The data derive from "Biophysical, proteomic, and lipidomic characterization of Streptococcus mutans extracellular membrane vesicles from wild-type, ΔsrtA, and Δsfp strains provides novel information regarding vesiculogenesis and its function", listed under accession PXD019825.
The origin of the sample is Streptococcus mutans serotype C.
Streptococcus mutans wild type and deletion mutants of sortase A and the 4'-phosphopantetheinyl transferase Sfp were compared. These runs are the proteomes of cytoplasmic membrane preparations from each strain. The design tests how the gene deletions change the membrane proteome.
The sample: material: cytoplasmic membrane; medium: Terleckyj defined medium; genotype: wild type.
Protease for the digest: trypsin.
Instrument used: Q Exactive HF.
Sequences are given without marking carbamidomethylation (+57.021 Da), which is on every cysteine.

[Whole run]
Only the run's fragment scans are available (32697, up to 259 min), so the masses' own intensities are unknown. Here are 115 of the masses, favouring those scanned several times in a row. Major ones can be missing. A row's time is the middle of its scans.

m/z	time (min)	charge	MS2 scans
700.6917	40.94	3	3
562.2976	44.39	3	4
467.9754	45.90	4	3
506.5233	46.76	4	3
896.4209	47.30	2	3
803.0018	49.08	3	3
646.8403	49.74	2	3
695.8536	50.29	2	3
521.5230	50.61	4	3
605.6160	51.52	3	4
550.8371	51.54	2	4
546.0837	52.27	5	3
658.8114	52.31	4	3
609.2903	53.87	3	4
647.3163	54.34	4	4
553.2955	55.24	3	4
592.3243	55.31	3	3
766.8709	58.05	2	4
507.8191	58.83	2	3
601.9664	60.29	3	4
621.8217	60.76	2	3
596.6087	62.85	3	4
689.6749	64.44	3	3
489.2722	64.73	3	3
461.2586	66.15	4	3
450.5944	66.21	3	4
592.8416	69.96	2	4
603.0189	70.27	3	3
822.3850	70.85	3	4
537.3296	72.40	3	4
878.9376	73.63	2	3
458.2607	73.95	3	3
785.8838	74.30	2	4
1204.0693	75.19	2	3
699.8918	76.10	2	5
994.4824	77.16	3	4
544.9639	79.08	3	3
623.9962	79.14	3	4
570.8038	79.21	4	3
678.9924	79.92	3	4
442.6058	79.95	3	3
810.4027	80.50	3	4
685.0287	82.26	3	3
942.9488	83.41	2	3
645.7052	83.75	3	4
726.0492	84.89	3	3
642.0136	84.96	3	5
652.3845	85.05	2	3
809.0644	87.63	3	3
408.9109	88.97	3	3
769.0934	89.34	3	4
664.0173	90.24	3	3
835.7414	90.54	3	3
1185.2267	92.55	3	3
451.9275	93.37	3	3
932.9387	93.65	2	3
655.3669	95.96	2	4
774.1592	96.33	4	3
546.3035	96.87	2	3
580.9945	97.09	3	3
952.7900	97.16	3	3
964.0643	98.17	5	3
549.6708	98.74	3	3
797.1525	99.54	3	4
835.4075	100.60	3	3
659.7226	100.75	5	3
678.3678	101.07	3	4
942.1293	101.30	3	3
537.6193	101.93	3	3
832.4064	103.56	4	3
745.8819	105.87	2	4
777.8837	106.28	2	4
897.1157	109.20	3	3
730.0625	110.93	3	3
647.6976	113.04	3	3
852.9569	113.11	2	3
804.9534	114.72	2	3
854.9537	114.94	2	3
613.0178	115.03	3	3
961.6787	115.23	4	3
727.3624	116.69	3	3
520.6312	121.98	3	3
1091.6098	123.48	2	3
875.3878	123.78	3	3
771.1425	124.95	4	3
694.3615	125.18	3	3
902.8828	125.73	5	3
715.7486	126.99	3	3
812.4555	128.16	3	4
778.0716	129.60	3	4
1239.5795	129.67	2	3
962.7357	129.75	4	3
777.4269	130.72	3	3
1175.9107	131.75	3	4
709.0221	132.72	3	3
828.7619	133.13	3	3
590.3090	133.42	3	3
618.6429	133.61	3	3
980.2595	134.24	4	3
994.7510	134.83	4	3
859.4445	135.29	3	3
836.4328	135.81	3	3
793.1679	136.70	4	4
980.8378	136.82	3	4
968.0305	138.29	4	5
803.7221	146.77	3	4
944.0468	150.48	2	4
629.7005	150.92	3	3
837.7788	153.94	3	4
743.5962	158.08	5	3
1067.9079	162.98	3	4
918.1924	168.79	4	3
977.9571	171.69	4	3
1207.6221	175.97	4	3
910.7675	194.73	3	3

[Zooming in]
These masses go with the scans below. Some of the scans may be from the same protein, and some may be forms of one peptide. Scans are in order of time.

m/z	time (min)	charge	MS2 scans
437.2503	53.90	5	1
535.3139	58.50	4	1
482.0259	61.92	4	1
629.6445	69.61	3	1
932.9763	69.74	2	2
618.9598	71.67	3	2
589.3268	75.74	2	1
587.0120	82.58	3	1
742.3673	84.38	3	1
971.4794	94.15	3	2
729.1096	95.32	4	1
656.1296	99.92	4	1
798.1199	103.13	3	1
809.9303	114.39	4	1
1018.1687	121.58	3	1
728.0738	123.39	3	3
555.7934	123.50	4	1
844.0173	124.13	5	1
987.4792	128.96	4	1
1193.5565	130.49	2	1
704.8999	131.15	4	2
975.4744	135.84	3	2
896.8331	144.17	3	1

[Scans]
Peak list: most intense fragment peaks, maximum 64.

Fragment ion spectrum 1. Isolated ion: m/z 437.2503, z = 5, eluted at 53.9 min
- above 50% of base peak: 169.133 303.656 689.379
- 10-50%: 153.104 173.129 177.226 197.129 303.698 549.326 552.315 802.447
Call: EKELSQSLGLPVVIHYNKK - 60%; else another sequence or form - 40%
Source protein: ParB/RepB/Spo0J family partition protein (IGS65_007605, A0AAX1K1B7), if the peptide is right
Fragment annotation: y(9)(2+) = 549.326 | y(4) = 552.315 | y(5) = 689.379 | y(6) = 802.447

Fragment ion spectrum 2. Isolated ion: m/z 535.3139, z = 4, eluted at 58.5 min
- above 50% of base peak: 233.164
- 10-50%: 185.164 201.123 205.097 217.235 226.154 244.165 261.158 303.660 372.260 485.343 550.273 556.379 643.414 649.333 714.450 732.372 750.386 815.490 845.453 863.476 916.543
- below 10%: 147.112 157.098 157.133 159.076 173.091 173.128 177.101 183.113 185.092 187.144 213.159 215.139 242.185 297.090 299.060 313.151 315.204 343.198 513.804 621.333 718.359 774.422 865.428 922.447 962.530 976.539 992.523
Call: FLAVNHQVTLVTTASAIKPK - 99%
Source protein: Flavoprotein involved in panthothenate metabolism (SMU_1074, Q8DU74)
Fragment annotation: y(1) = 147.112 | internal AS = 159.076 | internal TA = 173.091 | internal VT-28 = 173.128 | internal VT-18 = 183.113 | internal LV-28 = 185.164 | internal VT = 201.123 | internal LV = 213.159 | y(6)(3+) = 215.139 | y(2)-18 = 226.154 | a(2) = 233.164 | internal IK = 242.185 | y(2) = 244.165 | b(2) = 261.158 | internal ASAI = 343.198 | y(3) = 372.260 | y(4) = 485.343 | y(5) = 556.379 | y(6) = 643.414 | y(7) = 714.450 | y(8) = 815.490 | y(9) = 916.543 | b(9)-18 = 992.523

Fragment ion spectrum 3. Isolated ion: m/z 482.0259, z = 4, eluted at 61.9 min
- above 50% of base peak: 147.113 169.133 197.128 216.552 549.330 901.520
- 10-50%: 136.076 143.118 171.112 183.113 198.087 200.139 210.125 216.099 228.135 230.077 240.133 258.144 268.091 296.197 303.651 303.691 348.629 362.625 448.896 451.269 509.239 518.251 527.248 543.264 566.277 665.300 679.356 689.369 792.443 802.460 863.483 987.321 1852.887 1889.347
Call: ELSQSLGLPVVIHYNKK - 90%
Source protein: ParB/RepB/Spo0J family partition protein (IGS65_007605, A0AAX1K1B7)
Fragment annotation: immonium Y = 136.076 | y(1) = 147.113 | internal SLG-18 = 240.133 | internal SLG = 258.144 | internal PVV = 296.197 | y(7)(2+) = 451.269 | b(5)-18 = 527.248 | y(9)(2+) = 549.330 | y(5) = 689.369 | y(6) = 802.460 | y(7) = 901.520

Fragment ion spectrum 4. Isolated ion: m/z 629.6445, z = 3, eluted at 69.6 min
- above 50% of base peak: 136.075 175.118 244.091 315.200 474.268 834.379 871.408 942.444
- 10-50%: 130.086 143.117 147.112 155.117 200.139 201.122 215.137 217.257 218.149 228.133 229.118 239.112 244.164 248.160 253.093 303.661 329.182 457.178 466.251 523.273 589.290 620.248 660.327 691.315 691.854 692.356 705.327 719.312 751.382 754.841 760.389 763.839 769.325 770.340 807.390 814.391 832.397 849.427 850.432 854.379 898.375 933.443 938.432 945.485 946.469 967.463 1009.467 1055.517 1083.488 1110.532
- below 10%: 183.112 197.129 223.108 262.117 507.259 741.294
Call: YGFHDVILAGGSEASITK with a sodium ion in place of a proton (+21.982 Da); the site is not settled - 90%
Source protein: 3-oxoacyl-[acyl-carrier-protein] synthase 2 (fabF, A0AAX1K2D4)
Fragment annotation: y(1)-17 = 130.086 | immonium Y = 136.075 | y(1) = 147.112 | y(2) = 248.160 | internal GFHD = 457.178 | y(15)(3+) = 507.259 | b(5) = 620.248 | a(6) = 691.315 | y(14)(2+) = 691.854 | y(14)(2+) 13C = 692.356 | b(6) = 719.312 | y(15)-18(2+) = 751.382 | b(15)-18(2+) = 754.841 | y(15)(2+) = 760.389 | b(15)(2+) = 763.839 | y(8) = 814.391 | b(7) = 832.397 | y(9)-17 = 854.379 | y(9) = 871.408 | y(10) = 942.444 | b(8) = 945.485 | y(11) = 1055.517

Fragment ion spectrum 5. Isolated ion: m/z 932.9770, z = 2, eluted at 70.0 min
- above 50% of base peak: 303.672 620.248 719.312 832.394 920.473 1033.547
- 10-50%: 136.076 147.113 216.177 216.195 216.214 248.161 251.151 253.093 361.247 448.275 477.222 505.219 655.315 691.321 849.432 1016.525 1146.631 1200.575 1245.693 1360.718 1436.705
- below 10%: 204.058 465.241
Compared with scan 4, this peptide measures about 21.97 Da lighter. Shared peaks include scan 4's b(5), b(6), b(7), y(1) and y(2). Shifted by that mass: that scan's y(9) to 849.432, y(10) to 920.473, y(11) to 1033.547.
Call: YGFHDVILAGGSEASITK - 99%
Source protein: 3-oxoacyl-[acyl-carrier-protein] synthase 2 (fabF, A0AAX1K2D4)
Fragment annotation: immonium Y = 136.076 | y(1) = 147.113 | y(2) = 248.161 | internal HD = 253.093 | y(3) = 361.247 | y(4) = 448.275 | a(4) = 477.222 | b(4) = 505.219 | b(5) = 620.248 | a(6) = 691.321 | b(6) = 719.312 | b(7) = 832.394 | y(9) = 849.432 | y(10) = 920.473 | b(9) = 1016.525 | y(11) = 1033.547 | y(12) = 1146.631 | y(13) = 1245.693 | y(14) = 1360.718

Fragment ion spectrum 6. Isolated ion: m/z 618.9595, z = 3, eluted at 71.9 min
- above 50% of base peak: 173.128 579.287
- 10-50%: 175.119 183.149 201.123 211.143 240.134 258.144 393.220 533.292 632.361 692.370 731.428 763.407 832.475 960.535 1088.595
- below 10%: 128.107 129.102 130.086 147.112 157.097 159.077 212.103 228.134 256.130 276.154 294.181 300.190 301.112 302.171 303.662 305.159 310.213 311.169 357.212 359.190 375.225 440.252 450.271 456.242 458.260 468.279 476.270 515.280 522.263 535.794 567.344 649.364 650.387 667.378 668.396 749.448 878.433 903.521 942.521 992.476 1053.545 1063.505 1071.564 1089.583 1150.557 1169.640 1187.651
Call: SITTACASANDAIGEAFR - 99%
Source protein: 3-oxoacyl-[acyl-carrier-protein] synthase 2 (fabF, A0AAX1K2D4)
Fragment annotation: internal AS = 159.077 | a(2) = 173.128 | y(1) = 175.119 | b(2) = 201.123 | internal AND = 301.112 | b(3) = 302.171 | y(2)-17 = 305.159 | y(3) = 393.220 | b(5)-18 = 456.242 | y(4) = 522.263 | y(5) = 579.287 | y(6) = 692.370 | y(7) = 763.407 | y(8) = 878.433 | y(9) = 992.476 | y(10) = 1063.505 | y(11) = 1150.557
Likely interfering peptide: TVVGTPIVQGATVVGTVEK, charge 3, m/z 619.02; its peaks: y(1) = 147.112 | y(2) = 276.154 | b(3) = 300.190 | b(4) = 357.212 | y(3) = 375.225 | b(5) = 458.260 | y(4) = 476.270 | y(5) = 533.292 | y(6) = 632.361 | b(7) = 668.396 | y(7) = 731.428 | y(8) = 832.475 | y(10) = 960.535 | y(11) = 1088.595

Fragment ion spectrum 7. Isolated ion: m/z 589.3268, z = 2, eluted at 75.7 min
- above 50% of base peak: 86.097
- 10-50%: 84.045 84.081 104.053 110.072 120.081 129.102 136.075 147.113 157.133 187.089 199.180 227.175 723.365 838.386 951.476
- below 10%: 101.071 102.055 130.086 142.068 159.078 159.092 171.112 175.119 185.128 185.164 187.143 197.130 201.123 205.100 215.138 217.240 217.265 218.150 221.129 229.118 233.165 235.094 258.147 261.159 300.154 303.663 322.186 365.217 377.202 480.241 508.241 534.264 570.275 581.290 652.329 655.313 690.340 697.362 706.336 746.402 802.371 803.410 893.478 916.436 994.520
Call: LILDAATDFAK - 99%
Source protein: N-acetyltransferase domain-containing protein (SMU_401c, Q8DVR8)
Fragment annotation: immonium K-17 = 84.081 | immonium L/I = 86.097 | immonium F = 120.081 | y(1)-18 = 129.102 | y(1)-17 = 130.086 | y(1) = 147.113 | a(2) = 199.180 | y(2)-17 = 201.123 | y(2) = 218.150 | b(2) = 227.175 | internal LD = 229.118 | internal LDA = 300.154 | y(3) = 365.217 | y(4) = 480.241 | y(5) = 581.290 | y(6) = 652.329 | y(7)-17 = 706.336 | y(7) = 723.365 | y(8) = 838.386 | y(9) = 951.476

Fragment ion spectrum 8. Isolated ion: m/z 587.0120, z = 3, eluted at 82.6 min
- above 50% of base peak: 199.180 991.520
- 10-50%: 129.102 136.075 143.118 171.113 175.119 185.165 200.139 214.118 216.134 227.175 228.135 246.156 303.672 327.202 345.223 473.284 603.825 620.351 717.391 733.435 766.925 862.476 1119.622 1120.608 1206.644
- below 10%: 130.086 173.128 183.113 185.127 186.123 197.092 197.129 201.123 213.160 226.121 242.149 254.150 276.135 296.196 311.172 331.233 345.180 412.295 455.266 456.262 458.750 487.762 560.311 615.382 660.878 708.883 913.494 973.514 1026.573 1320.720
Call: no peptide assigned

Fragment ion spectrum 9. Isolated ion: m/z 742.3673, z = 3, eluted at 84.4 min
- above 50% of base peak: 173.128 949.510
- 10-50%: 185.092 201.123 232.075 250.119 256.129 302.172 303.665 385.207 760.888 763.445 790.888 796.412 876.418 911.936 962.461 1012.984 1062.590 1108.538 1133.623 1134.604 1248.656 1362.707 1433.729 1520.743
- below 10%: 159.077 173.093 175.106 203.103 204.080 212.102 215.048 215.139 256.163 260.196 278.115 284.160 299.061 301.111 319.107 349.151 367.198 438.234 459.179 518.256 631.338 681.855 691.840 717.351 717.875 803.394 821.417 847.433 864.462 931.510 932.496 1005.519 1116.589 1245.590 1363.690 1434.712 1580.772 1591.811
Compared with scan 6, this peptide measures about 370.22 Da heavier. Recurring here: scan 6's b(2) and b(3). Moved by the same mass: scan 6's y(3) to 763.445 (y(6) here), y(5) to 949.510 (y(8) here), y(6) to 1062.590 (y(9) here), y(7) to 1133.623 (y(10) here), y(8) to 1248.656 (y(11) here).
Call: SITTACASANDAIGEAFREIK - 99%
Source protein: 3-oxoacyl-[acyl-carrier-protein] synthase 2 (fabF, A0AAX1K2D4)
Fragment annotation: internal AS = 159.077 | internal TA = 173.093 | a(2) = 173.128 | internal TT-28 = 175.106 | internal TT-18 = 185.092 | b(2) = 201.123 | internal TT = 203.103 | internal AC-28 = 204.080 | internal IT = 215.139 | internal AC = 232.075 | y(2) = 260.196 | b(3)-18 = 284.160 | internal AND = 301.111 | b(3) = 302.172 | internal CAS = 319.107 | b(4)-18 = 385.207 | y(7)-17(2+) = 438.234 | y(12)(2+) = 681.855 | y(14)(2+) = 760.888 | y(6) = 763.445 | y(15)(2+) = 796.412 | y(16)(2+) = 876.418 | y(17)(2+) = 911.936 | y(8)-18 = 931.510 | y(8)-17 = 932.496 | y(8) = 949.510 | y(18)(2+) = 962.461 | y(19)(2+) = 1012.984 | y(9) = 1062.590 | y(10)-17 = 1116.589 | y(10) = 1133.623 | y(11) = 1248.656 | y(12) = 1362.707 | y(13) = 1433.729 | y(14) = 1520.743 | y(15) = 1591.811

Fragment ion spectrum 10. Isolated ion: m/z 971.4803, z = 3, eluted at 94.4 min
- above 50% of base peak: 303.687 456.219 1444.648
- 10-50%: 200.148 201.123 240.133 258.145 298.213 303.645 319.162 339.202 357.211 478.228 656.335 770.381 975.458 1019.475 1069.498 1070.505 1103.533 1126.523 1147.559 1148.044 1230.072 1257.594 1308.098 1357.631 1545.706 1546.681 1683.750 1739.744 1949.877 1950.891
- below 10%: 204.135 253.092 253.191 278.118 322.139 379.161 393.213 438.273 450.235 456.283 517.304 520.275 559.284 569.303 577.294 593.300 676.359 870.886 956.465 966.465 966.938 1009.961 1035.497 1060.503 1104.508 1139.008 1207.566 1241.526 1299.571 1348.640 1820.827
Call: VVVTGYGVTSPIGHTPEDFWNSLHDGK - 99%
Source protein: 3-oxoacyl-[acyl-carrier-protein] synthase 2 (fabF, A0AAX1K2D4)
Fragment annotation: internal VT = 201.123 | y(2) = 204.135 | internal VTG-18 = 240.133 | internal HD = 253.092 | internal VTG = 258.145 | b(3) = 298.213 | y(3) = 319.162 | internal TGY = 322.139 | internal VVTG = 357.211 | internal TGYG = 379.161 | b(5)-18 = 438.273 | y(4) = 456.219 | b(5) = 456.283 | y(5) = 569.303 | y(6) = 656.335 | b(7) = 676.359 | y(7) = 770.381 | y(8) = 956.465 | y(17)-18(2+) = 966.465 | y(17)-17(2+) = 966.938 | y(17)(2+) = 975.458 | y(18)-18(2+) = 1009.961 | y(19)-18(2+) = 1060.503 | y(19)(2+) = 1069.498 | y(9) = 1103.533 | y(21)(2+) = 1147.559 | y(23)(2+) = 1257.594 | y(24)(2+) = 1308.098 | y(25)-18(2+) = 1348.640 | y(25)(2+) = 1357.631 | y(12) = 1444.648 | y(13) = 1545.706 | y(15) = 1739.744 | y(17) = 1949.877 | y(17) 13C = 1950.891

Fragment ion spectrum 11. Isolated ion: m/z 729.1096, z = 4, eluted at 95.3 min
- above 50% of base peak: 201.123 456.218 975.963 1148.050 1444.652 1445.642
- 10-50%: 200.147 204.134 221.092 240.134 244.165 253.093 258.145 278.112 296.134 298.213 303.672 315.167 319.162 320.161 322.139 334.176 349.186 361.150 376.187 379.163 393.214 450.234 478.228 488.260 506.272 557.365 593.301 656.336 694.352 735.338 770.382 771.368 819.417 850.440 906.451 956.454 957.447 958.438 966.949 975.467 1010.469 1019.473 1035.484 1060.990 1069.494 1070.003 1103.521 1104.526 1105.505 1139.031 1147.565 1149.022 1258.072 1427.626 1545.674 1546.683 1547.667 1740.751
Against scan 10, this peptide measures about 0.99 Da heavier. Shared peaks include that scan's b(3), y(2), y(3), y(4) and y(6). Shifted by that mass: that scan's y(7) to 771.368, y(8) to 957.447, y(9) to 1104.526, y(12) to 1445.642, y(13) to 1546.683.
Call: VVVTGYGVTSPIGHTPEDFWN(deam)SLHDGK - 95%
Source protein: 3-oxoacyl-[acyl-carrier-protein] synthase 2 (fabF, A0AAX1K2D4)
Fragment annotation: internal VT = 201.123 | y(2) = 204.134 | internal GY = 221.092 | internal VTG-18 = 240.134 | internal HD = 253.093 | internal VTG = 258.145 | internal GYG = 278.112 | internal GHT = 296.134 | b(3) = 298.213 | y(3) = 319.162 | y(6)-17(2+) = 320.161 | internal TGY = 322.139 | internal TGYG = 379.163 | y(4) = 456.218 | internal PIGHT = 506.272 | y(6) = 656.336 | y(7) = 771.368 | y(8) = 957.447 | y(17)-18(2+) = 966.949 | y(17)(2+) = 975.963 | y(18)-18(2+) = 1010.469 | y(18)(2+) = 1019.473 | y(19)-18(2+) = 1060.990 | y(19)(2+) = 1070.003 | y(9) = 1104.526 | y(21)-18(2+) = 1139.031 | y(21)(2+) = 1148.050 | y(23)(2+) = 1258.072 | y(12)-18 = 1427.626 | y(12) = 1445.642 | y(13) = 1546.683 | y(15) = 1740.751

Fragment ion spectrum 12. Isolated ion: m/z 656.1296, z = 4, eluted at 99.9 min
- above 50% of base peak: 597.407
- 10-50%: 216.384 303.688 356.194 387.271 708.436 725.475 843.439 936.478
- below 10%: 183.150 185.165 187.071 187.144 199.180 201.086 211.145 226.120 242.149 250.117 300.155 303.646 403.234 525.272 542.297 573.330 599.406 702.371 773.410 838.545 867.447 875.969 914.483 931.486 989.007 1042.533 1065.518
Call: TKELEELAQSIKENGLIQPIIVR - 90%
Source protein: ParB/RepB/Spo0J family partition protein (IGS65_007605, A0AAX1K1B7)
Fragment annotation: internal PI-28 = 183.150 | internal PI = 211.145 | internal QP = 226.120 | internal IQ = 242.149 | y(3) = 387.271 | y(5) = 597.407 | y(6)-17 = 708.436 | y(6) = 725.475 | y(7) = 838.545 | b(7) = 843.439 | b(8) = 914.483 | b(9) = 1042.533

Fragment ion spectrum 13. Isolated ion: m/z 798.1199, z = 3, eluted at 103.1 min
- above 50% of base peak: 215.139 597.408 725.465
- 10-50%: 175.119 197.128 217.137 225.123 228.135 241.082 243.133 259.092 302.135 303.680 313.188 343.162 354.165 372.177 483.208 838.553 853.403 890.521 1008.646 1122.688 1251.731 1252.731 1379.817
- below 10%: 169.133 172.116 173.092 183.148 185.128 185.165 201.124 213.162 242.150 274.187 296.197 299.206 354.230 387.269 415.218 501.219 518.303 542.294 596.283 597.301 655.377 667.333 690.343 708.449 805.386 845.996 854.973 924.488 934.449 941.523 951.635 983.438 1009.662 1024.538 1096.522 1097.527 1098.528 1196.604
Compared with scan 12, the neutral mass is about 229.15 Da lighter. Shared peaks include scan 12's y(3), y(5), y(6) and y(7).
Call: ELEELAQSIKENGLIQPIIVR - 99%
Source protein: ParB/RepB/Spo0J family partition protein (IGS65_007605, A0AAX1K1B7)
Fragment annotation: y(1) = 175.119 | internal LA = 185.128 | internal SI = 201.124 | a(2) = 215.139 | b(2)-18 = 225.123 | internal EE-18 = 241.082 | internal IQ = 242.150 | b(2) = 243.133 | internal EE = 259.092 | y(2) = 274.187 | y(5)(2+) = 299.206 | internal LAQ = 313.188 | b(3)-18 = 354.165 | b(3) = 372.177 | y(3) = 387.269 | b(4)-18 = 483.208 | b(4) = 501.219 | b(5)-18 = 596.283 | y(5) = 597.408 | b(6)-18 = 667.333 | y(6)-17 = 708.449 | y(6) = 725.465 | y(7) = 838.553 | y(15)-17(2+) = 845.996 | y(8) = 951.635 | y(9) = 1008.646 | y(10) = 1122.688 | y(11) = 1251.731 | y(11) 13C = 1252.731 | y(12) = 1379.817

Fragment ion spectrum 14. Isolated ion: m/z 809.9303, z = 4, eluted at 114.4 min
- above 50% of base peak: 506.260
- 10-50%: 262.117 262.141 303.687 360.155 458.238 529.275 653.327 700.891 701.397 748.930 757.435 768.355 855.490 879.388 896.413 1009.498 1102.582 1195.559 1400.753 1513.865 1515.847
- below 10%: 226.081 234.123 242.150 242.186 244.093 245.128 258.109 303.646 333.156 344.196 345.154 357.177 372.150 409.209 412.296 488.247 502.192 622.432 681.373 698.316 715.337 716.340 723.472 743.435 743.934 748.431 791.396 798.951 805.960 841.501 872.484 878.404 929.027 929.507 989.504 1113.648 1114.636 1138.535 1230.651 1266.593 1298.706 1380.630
Call: IGIKPITKFDASEIPVFNAGEIQDFPFDK - 99%
Source protein: 3-oxoacyl-[acyl-carrier-protein] synthase 2 (fabF, A0AAX1K2D4)
Fragment annotation: internal FN-28 = 234.123 | internal IQ = 242.150 | internal IK = 242.186 | internal QD = 244.093 | internal FP = 245.128 | internal AGE = 258.109 | internal FN = 262.117 | y(2) = 262.141 | internal FNA = 333.156 | internal PVF = 344.196 | internal IQD = 357.177 | internal DFP = 360.155 | internal NAGE = 372.150 | y(3) = 409.209 | b(4) = 412.296 | internal PVFN = 458.238 | y(4)-18 = 488.247 | y(4) = 506.260 | internal PVFNA = 529.275 | b(6) = 622.432 | y(5) = 653.327 | b(19)(3+) = 681.373 | b(13)(2+) = 700.891 | b(13)(2+) 13C = 701.397 | b(7) = 723.472 | b(14)-18(2+) = 748.431 | b(14)-17(2+) = 748.930 | b(14)(2+) = 757.435 | y(6) = 768.355 | b(15)(2+) = 805.960 | b(16)(2+) = 855.490 | y(7)-18 = 878.404 | y(7)-17 = 879.388 | y(7) = 896.413 | b(17)(2+) = 929.027 | y(8) = 1009.498 | b(10) = 1113.648 | y(9) = 1138.535 | y(10) = 1195.559 | y(11) = 1266.593 | y(12) = 1380.630 | b(13) = 1400.753 | b(14) = 1513.865

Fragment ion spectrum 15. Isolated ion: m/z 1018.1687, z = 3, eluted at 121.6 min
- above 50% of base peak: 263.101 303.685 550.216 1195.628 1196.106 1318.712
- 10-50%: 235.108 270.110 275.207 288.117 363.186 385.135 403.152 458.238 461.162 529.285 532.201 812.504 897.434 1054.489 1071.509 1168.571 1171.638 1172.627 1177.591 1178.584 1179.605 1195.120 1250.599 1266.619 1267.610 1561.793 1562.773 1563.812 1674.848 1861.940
Call: FDASEIPVFNAGEIQDFPFDKYFVKK picked at isotope +1 - 65%; else FDASEIPVFNAGEIQ(deam)DFPFDKYFVKK - 15%; else FDASEIPVFN(deam)AGEIQDFPFDKYFVKK - 5%; else another sequence or form - 15%
Source protein: 3-oxoacyl-[acyl-carrier-protein] synthase 2 (fabF, A0AAX1K2D4)
Fragment annotation (first sequence): a(2) = 235.108 | b(2) = 263.101 | internal ASE-18 = 270.110 | y(2) = 275.207 | internal ASE = 288.117 | internal PVFN = 458.238 | y(8)-17(2+) = 529.285 | b(5)-18 = 532.201 | b(5) = 550.216 | y(6) = 812.504 | y(9) = 1171.638 | y(20)(2+) = 1195.120 | y(20)(2+) 13C = 1195.628 | y(10) = 1318.712 | y(12) = 1561.793

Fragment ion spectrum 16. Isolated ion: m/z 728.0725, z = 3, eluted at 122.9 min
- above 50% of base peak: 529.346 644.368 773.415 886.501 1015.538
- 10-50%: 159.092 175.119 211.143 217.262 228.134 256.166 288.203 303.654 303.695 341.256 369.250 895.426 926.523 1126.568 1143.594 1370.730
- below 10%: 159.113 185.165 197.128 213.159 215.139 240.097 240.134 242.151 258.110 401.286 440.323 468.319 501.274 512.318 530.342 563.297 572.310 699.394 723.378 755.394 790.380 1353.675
Call: VGVIVSSGIGGLQELEDQIIR - 99%
Source protein: 3-oxoacyl-[acyl-carrier-protein] synthase 2 (fabF, A0AAX1K2D4)
Fragment annotation: y(1) = 175.119 | internal VI-28 = 185.165 | internal VI = 213.159 | internal GIG = 228.134 | internal QE-18 = 240.097 | internal LQ = 242.151 | b(3) = 256.166 | internal QE = 258.110 | y(2) = 288.203 | a(4) = 341.256 | b(4) = 369.250 | y(3) = 401.286 | a(5) = 440.323 | b(5) = 468.319 | y(4)-17 = 512.318 | y(4) = 529.346 | y(9)-18(2+) = 563.297 | y(9)(2+) = 572.310 | y(5) = 644.368 | b(8) = 699.394 | y(6) = 773.415 | y(7) = 886.501 | b(11) = 926.523 | y(8) = 1015.538 | y(9)-17 = 1126.568 | y(9) = 1143.594 | y(12) = 1370.730

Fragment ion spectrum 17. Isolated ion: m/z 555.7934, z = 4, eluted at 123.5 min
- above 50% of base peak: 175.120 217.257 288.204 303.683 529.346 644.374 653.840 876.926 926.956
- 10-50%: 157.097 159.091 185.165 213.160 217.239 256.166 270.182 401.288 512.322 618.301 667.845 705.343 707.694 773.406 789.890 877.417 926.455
Relative to scan 16, this peptide measures about 37.95 Da heavier. Shared peaks include that scan's b(3), y(1), y(2), y(3), y(4), y(5) and y(6).
Call: VGVIVSSGIGGLQELEDQIIR, carrying a calcium ion in place of two protons (+37.947 Da) at an undetermined site - 90%
Source protein: 3-oxoacyl-[acyl-carrier-protein] synthase 2 (fabF, A0AAX1K2D4)
Fragment annotation: b(2) = 157.097 | y(1) = 175.120 | internal VI-28 = 185.165 | internal VI = 213.160 | b(3) = 256.166 | internal GVI = 270.182 | y(2) = 288.204 | y(3) = 401.288 | y(4)-17 = 512.322 | y(4) = 529.346 | y(5) = 644.374 | y(6) = 773.406 | y(14)(2+) = 789.890 | y(16)(2+) = 876.926 | y(17)(2+) = 926.455

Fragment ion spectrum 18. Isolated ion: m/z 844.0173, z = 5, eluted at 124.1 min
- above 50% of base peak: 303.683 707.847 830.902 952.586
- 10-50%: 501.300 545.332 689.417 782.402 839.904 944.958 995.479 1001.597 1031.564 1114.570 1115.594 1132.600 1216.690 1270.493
Call: SHHVLIHSMAVSDYTPLYMTDLAEIEETNDLSQLLTK picked at isotope +1 - 60%; else another sequence or form - 40%
Source protein: Flavoprotein involved in panthothenate metabolism (SMU_1074, Q8DU74), if the peptide is right
Fragment annotation: y(6) = 689.417 | b(13)(2+) = 707.847 | b(15)-18(2+) = 830.902 | b(15)(2+) = 839.904 | b(17)(2+) = 944.958 | y(9) = 1031.564 | y(10)-17 = 1115.594 | y(10) = 1132.600

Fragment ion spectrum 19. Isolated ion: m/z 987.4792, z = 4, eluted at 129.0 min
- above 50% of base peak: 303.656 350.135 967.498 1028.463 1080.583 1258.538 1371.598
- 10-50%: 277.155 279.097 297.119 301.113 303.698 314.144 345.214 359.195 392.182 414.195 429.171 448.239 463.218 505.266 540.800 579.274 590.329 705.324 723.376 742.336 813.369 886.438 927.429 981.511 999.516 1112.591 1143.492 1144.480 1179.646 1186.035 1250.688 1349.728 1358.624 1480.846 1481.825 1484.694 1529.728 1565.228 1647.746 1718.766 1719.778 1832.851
Call: NQADYILANDLTMISADKHLAYLLDDTNAYMAETK picked at isotope +1 - 75%; else NQADYILAN(deam)DLTMISADKHLAYLLDDTNAYMAETK - 15%
Deamidation and a 13C precursor both add about 1 Da.
Source protein: Flavoprotein involved in panthothenate metabolism (SMU_1074, Q8DU74)
Fragment annotation (first sequence): b(3)-17 = 297.119 | internal AND = 301.113 | b(3) = 314.144 | internal ADY = 350.135 | y(3)-18 = 359.195 | internal DYI = 392.182 | internal LAND = 414.195 | b(4) = 429.171 | y(4) = 448.239 | internal ADYI = 463.218 | internal DYIL = 505.266 | y(5) = 579.274 | b(6) = 705.324 | y(6) = 742.336 | y(7) = 813.369 | y(8) = 927.429 | y(9) = 1028.463 | y(10) = 1143.492 | y(11) = 1258.538 | y(12) = 1371.598 | y(13) = 1484.694 | y(14) = 1647.746 | y(15) = 1718.766 | y(15) 13C = 1719.778 | b(17)-17 = 1832.851

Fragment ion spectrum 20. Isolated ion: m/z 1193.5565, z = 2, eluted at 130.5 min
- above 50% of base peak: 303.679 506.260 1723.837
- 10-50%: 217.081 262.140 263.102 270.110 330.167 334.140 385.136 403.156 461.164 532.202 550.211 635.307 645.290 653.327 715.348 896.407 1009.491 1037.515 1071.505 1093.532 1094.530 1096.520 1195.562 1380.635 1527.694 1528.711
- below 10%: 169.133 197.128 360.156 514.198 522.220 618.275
Compared with scan 14, the neutral mass is about 850.59 Da lighter. Recurring here: scan 14's y(2), y(4), y(5), y(7), y(8), y(10) and y(12).
Call: FDASEIPVFNAGEIQDFPFDK - 90%
Source protein: 3-oxoacyl-[acyl-carrier-protein] synthase 2 (fabF, A0AAX1K2D4)
Fragment annotation: internal PV-28 = 169.133 | internal PV = 197.128 | internal SE = 217.081 | y(2) = 262.140 | b(2) = 263.102 | internal SEI = 330.167 | b(3) = 334.140 | internal DFP = 360.156 | b(4)-18 = 403.156 | y(4) = 506.260 | a(5) = 522.220 | b(5)-18 = 532.202 | b(5) = 550.211 | y(5)-18 = 635.307 | b(6)-18 = 645.290 | y(5) = 653.327 | y(7) = 896.407 | y(8) = 1009.491 | y(10) = 1195.562 | y(12) = 1380.635 | y(13) = 1527.694 | y(15) = 1723.837

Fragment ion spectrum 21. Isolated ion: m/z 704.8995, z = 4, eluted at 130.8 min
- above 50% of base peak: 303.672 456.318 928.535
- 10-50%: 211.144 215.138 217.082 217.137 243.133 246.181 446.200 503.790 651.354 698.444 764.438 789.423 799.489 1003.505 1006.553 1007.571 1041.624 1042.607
Call: KHANLSIIEITDVNNLIETLEPLVK - 90%
Source protein: Flavoprotein involved in panthothenate metabolism (SMU_1074, Q8DU74)
Fragment annotation: internal PL = 211.144 | internal IT = 215.138 | internal TD = 217.082 | internal IE = 243.133 | y(2) = 246.181 | y(4) = 456.318 | b(9)(2+) = 503.790 | b(6) = 651.354 | y(6) = 698.444 | b(7) = 764.438 | y(7) = 799.489 | y(8) = 928.535 | b(9) = 1006.553 | y(9) = 1041.624

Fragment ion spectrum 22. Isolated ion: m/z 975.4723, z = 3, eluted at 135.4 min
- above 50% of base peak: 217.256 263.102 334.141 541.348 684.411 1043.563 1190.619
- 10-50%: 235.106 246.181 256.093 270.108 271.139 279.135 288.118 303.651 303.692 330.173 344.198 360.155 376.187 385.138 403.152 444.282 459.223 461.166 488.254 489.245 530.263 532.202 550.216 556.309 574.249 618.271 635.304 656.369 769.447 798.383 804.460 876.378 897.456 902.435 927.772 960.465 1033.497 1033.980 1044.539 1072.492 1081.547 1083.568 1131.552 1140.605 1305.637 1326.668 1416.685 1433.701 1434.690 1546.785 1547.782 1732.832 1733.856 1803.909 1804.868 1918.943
Relative to scan 20, this peptide measures about 538.30 Da heavier. The peaks in common include scan 20's b(2), b(3) and b(5). Shifted by that mass: that scan's y(12) to 1918.943 (y(16) here).
Call: FDASEIPVFN(deam)AGEIQDFPFDKYFVK - 70%; else FDASEIPVFNAGEIQ(deam)DFPFDKYFVK - 20%
Same sequence; the site is what is uncertain.
Source protein: 3-oxoacyl-[acyl-carrier-protein] synthase 2 (fabF, A0AAX1K2D4)
Fragment annotation (first sequence): a(2) = 235.106 | y(2) = 246.181 | b(2) = 263.102 | internal ASE-18 = 270.108 | internal ASE = 288.118 | b(3) = 334.141 | internal PVF = 344.198 | internal DFP = 360.155 | internal PVFN(deam) = 459.223 | internal PVFN(deam)A = 530.263 | b(5)-18 = 532.202 | b(5) = 550.216 | y(4) = 556.309 | y(5) = 684.411 | internal PFDKYF = 798.383 | y(15)(2+) = 902.435 | y(17)(2+) = 1033.497 | y(8) = 1043.563 | y(19)(2+) = 1131.552 | y(9) = 1190.619 | y(10) = 1305.637 | y(11)-17 = 1416.685 | y(11) = 1433.701 | y(12) = 1546.785 | y(12) 13C = 1547.782 | y(14) = 1732.832 | y(15) = 1803.909 | y(16) = 1918.943

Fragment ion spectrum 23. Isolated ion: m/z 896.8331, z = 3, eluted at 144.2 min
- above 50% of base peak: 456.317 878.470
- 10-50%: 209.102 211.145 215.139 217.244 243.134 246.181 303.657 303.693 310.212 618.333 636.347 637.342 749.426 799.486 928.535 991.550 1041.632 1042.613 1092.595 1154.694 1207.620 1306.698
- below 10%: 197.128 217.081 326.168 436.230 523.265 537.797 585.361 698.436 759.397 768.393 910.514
Compared with scan 21, the neutral mass is about 128.09 Da lighter. Recurring here: scan 21's y(2), y(4), y(6), y(7), y(8) and y(9). Moved by the same mass: scan 21's b(6) to 523.265 (b(5) here), b(7) to 636.347 (b(6) here), b(9) to 878.470 (b(8) here).
Call: HANLSIIEITDVNNLIETLEPLVK - 99%
Source protein: Flavoprotein involved in panthothenate metabolism (SMU_1074, Q8DU74)
Fragment annotation: internal IT-18 = 197.128 | b(2) = 209.102 | internal PL = 211.145 | internal IT = 215.139 | internal TD = 217.081 | internal IE = 243.134 | y(2) = 246.181 | internal PLV = 310.212 | b(4) = 436.230 | y(4) = 456.317 | b(5) = 523.265 | b(10)-18(2+) = 537.797 | y(5) = 585.361 | b(6)-18 = 618.333 | b(6) = 636.347 | y(6) = 698.436 | b(7) = 749.426 | b(14)-17(2+) = 759.397 | y(7) = 799.486 | b(8) = 878.470 | y(8)-18 = 910.514 | y(8) = 928.535 | b(9) = 991.550 | y(9) = 1041.632 | b(10) = 1092.595 | y(10) = 1154.694 | b(11) = 1207.620 | b(12) = 1306.698

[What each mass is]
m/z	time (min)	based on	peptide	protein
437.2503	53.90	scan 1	EKELSQSLGLPVVIHYNKK (uncertain)	ParB/RepB/Spo0J family partition protein (A0AAX1K1B7), if the peptide is right
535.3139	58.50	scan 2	FLAVNHQVTLVTTASAIKPK	Flavoprotein involved in panthothenate metabolism (Q8DU74)
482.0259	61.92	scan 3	ELSQSLGLPVVIHYNKK	ParB/RepB/Spo0J family partition protein (A0AAX1K1B7)
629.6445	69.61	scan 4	YGFHDVILAGGSEASITK plus a sodium ion in place of a proton (+21.982 Da), site not determined	fabF
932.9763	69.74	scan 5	YGFHDVILAGGSEASITK	fabF
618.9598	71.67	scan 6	SITTACASANDAIGEAFR	fabF
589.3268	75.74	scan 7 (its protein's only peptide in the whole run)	LILDAATDFAK	N-acetyltransferase domain-containing protein (Q8DVR8) (rests on one peptide)
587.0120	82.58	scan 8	no label	-
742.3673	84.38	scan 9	SITTACASANDAIGEAFREIK	fabF
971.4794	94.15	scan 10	VVVTGYGVTSPIGHTPEDFWNSLHDGK	fabF
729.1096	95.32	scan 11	VVVTGYGVTSPIGHTPEDFWN(deam)SLHDGK	fabF
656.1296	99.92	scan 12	TKELEELAQSIKENGLIQPIIVR	ParB/RepB/Spo0J family partition protein (A0AAX1K1B7)
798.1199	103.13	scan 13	ELEELAQSIKENGLIQPIIVR	ParB/RepB/Spo0J family partition protein (A0AAX1K1B7)
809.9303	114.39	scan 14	IGIKPITKFDASEIPVFNAGEIQDFPFDK	fabF
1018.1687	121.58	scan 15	FDASEIPVFNAGEIQDFPFDKYFVKK picked at isotope +1 (modification uncertain)	fabF
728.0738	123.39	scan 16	VGVIVSSGIGGLQELEDQIIR	fabF
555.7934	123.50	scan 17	VGVIVSSGIGGLQELEDQIIR and a calcium ion in place of two protons (+37.947 Da), position not fixed by the fragments	fabF
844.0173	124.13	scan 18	SHHVLIHSMAVSDYTPLYMTDLAEIEETNDLSQLLTK picked at isotope +1 (uncertain)	Flavoprotein involved in panthothenate metabolism (Q8DU74), if the peptide is right
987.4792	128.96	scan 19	NQADYILANDLTMISADKHLAYLLDDTNAYMAETK picked at isotope +1 (uncertain)	Flavoprotein involved in panthothenate metabolism (Q8DU74)
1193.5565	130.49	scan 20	FDASEIPVFNAGEIQDFPFDK	fabF
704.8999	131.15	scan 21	KHANLSIIEITDVNNLIETLEPLVK	Flavoprotein involved in panthothenate metabolism (Q8DU74)
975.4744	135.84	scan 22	FDASEIPVFN(deam)AGEIQDFPFDKYFVK (site uncertain)	fabF
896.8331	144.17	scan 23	HANLSIIEITDVNNLIETLEPLVK	Flavoprotein involved in panthothenate metabolism (Q8DU74)

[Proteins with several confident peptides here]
- Scans 2, 19, 21 and 23: 4 peptides of Flavoprotein involved in panthothenate metabolism (SMU_1074, Q8DU74). These scans cover residues 36-80 and 179-213 of its 228 residues. Scan 18 may belong here too.
- Scans 3, 12 and 13: 3 peptides of ParB/RepB/Spo0J family partition protein (IGS65_007605, A0AAX1K1B7). These scans cover residues 27-49 and 218-234 of its 257 residues. Scan 1 may belong here too.
- Scans 4, 5, 6, 9, 10, 11, 14, 15, 16, 17, 20 and 22: 9 peptides of 3-oxoacyl-[acyl-carrier-protein] synthase 2 (fabF, A0AAX1K2D4). These scans cover residues 6-66, 101-121 and 159-197 of its 410 residues.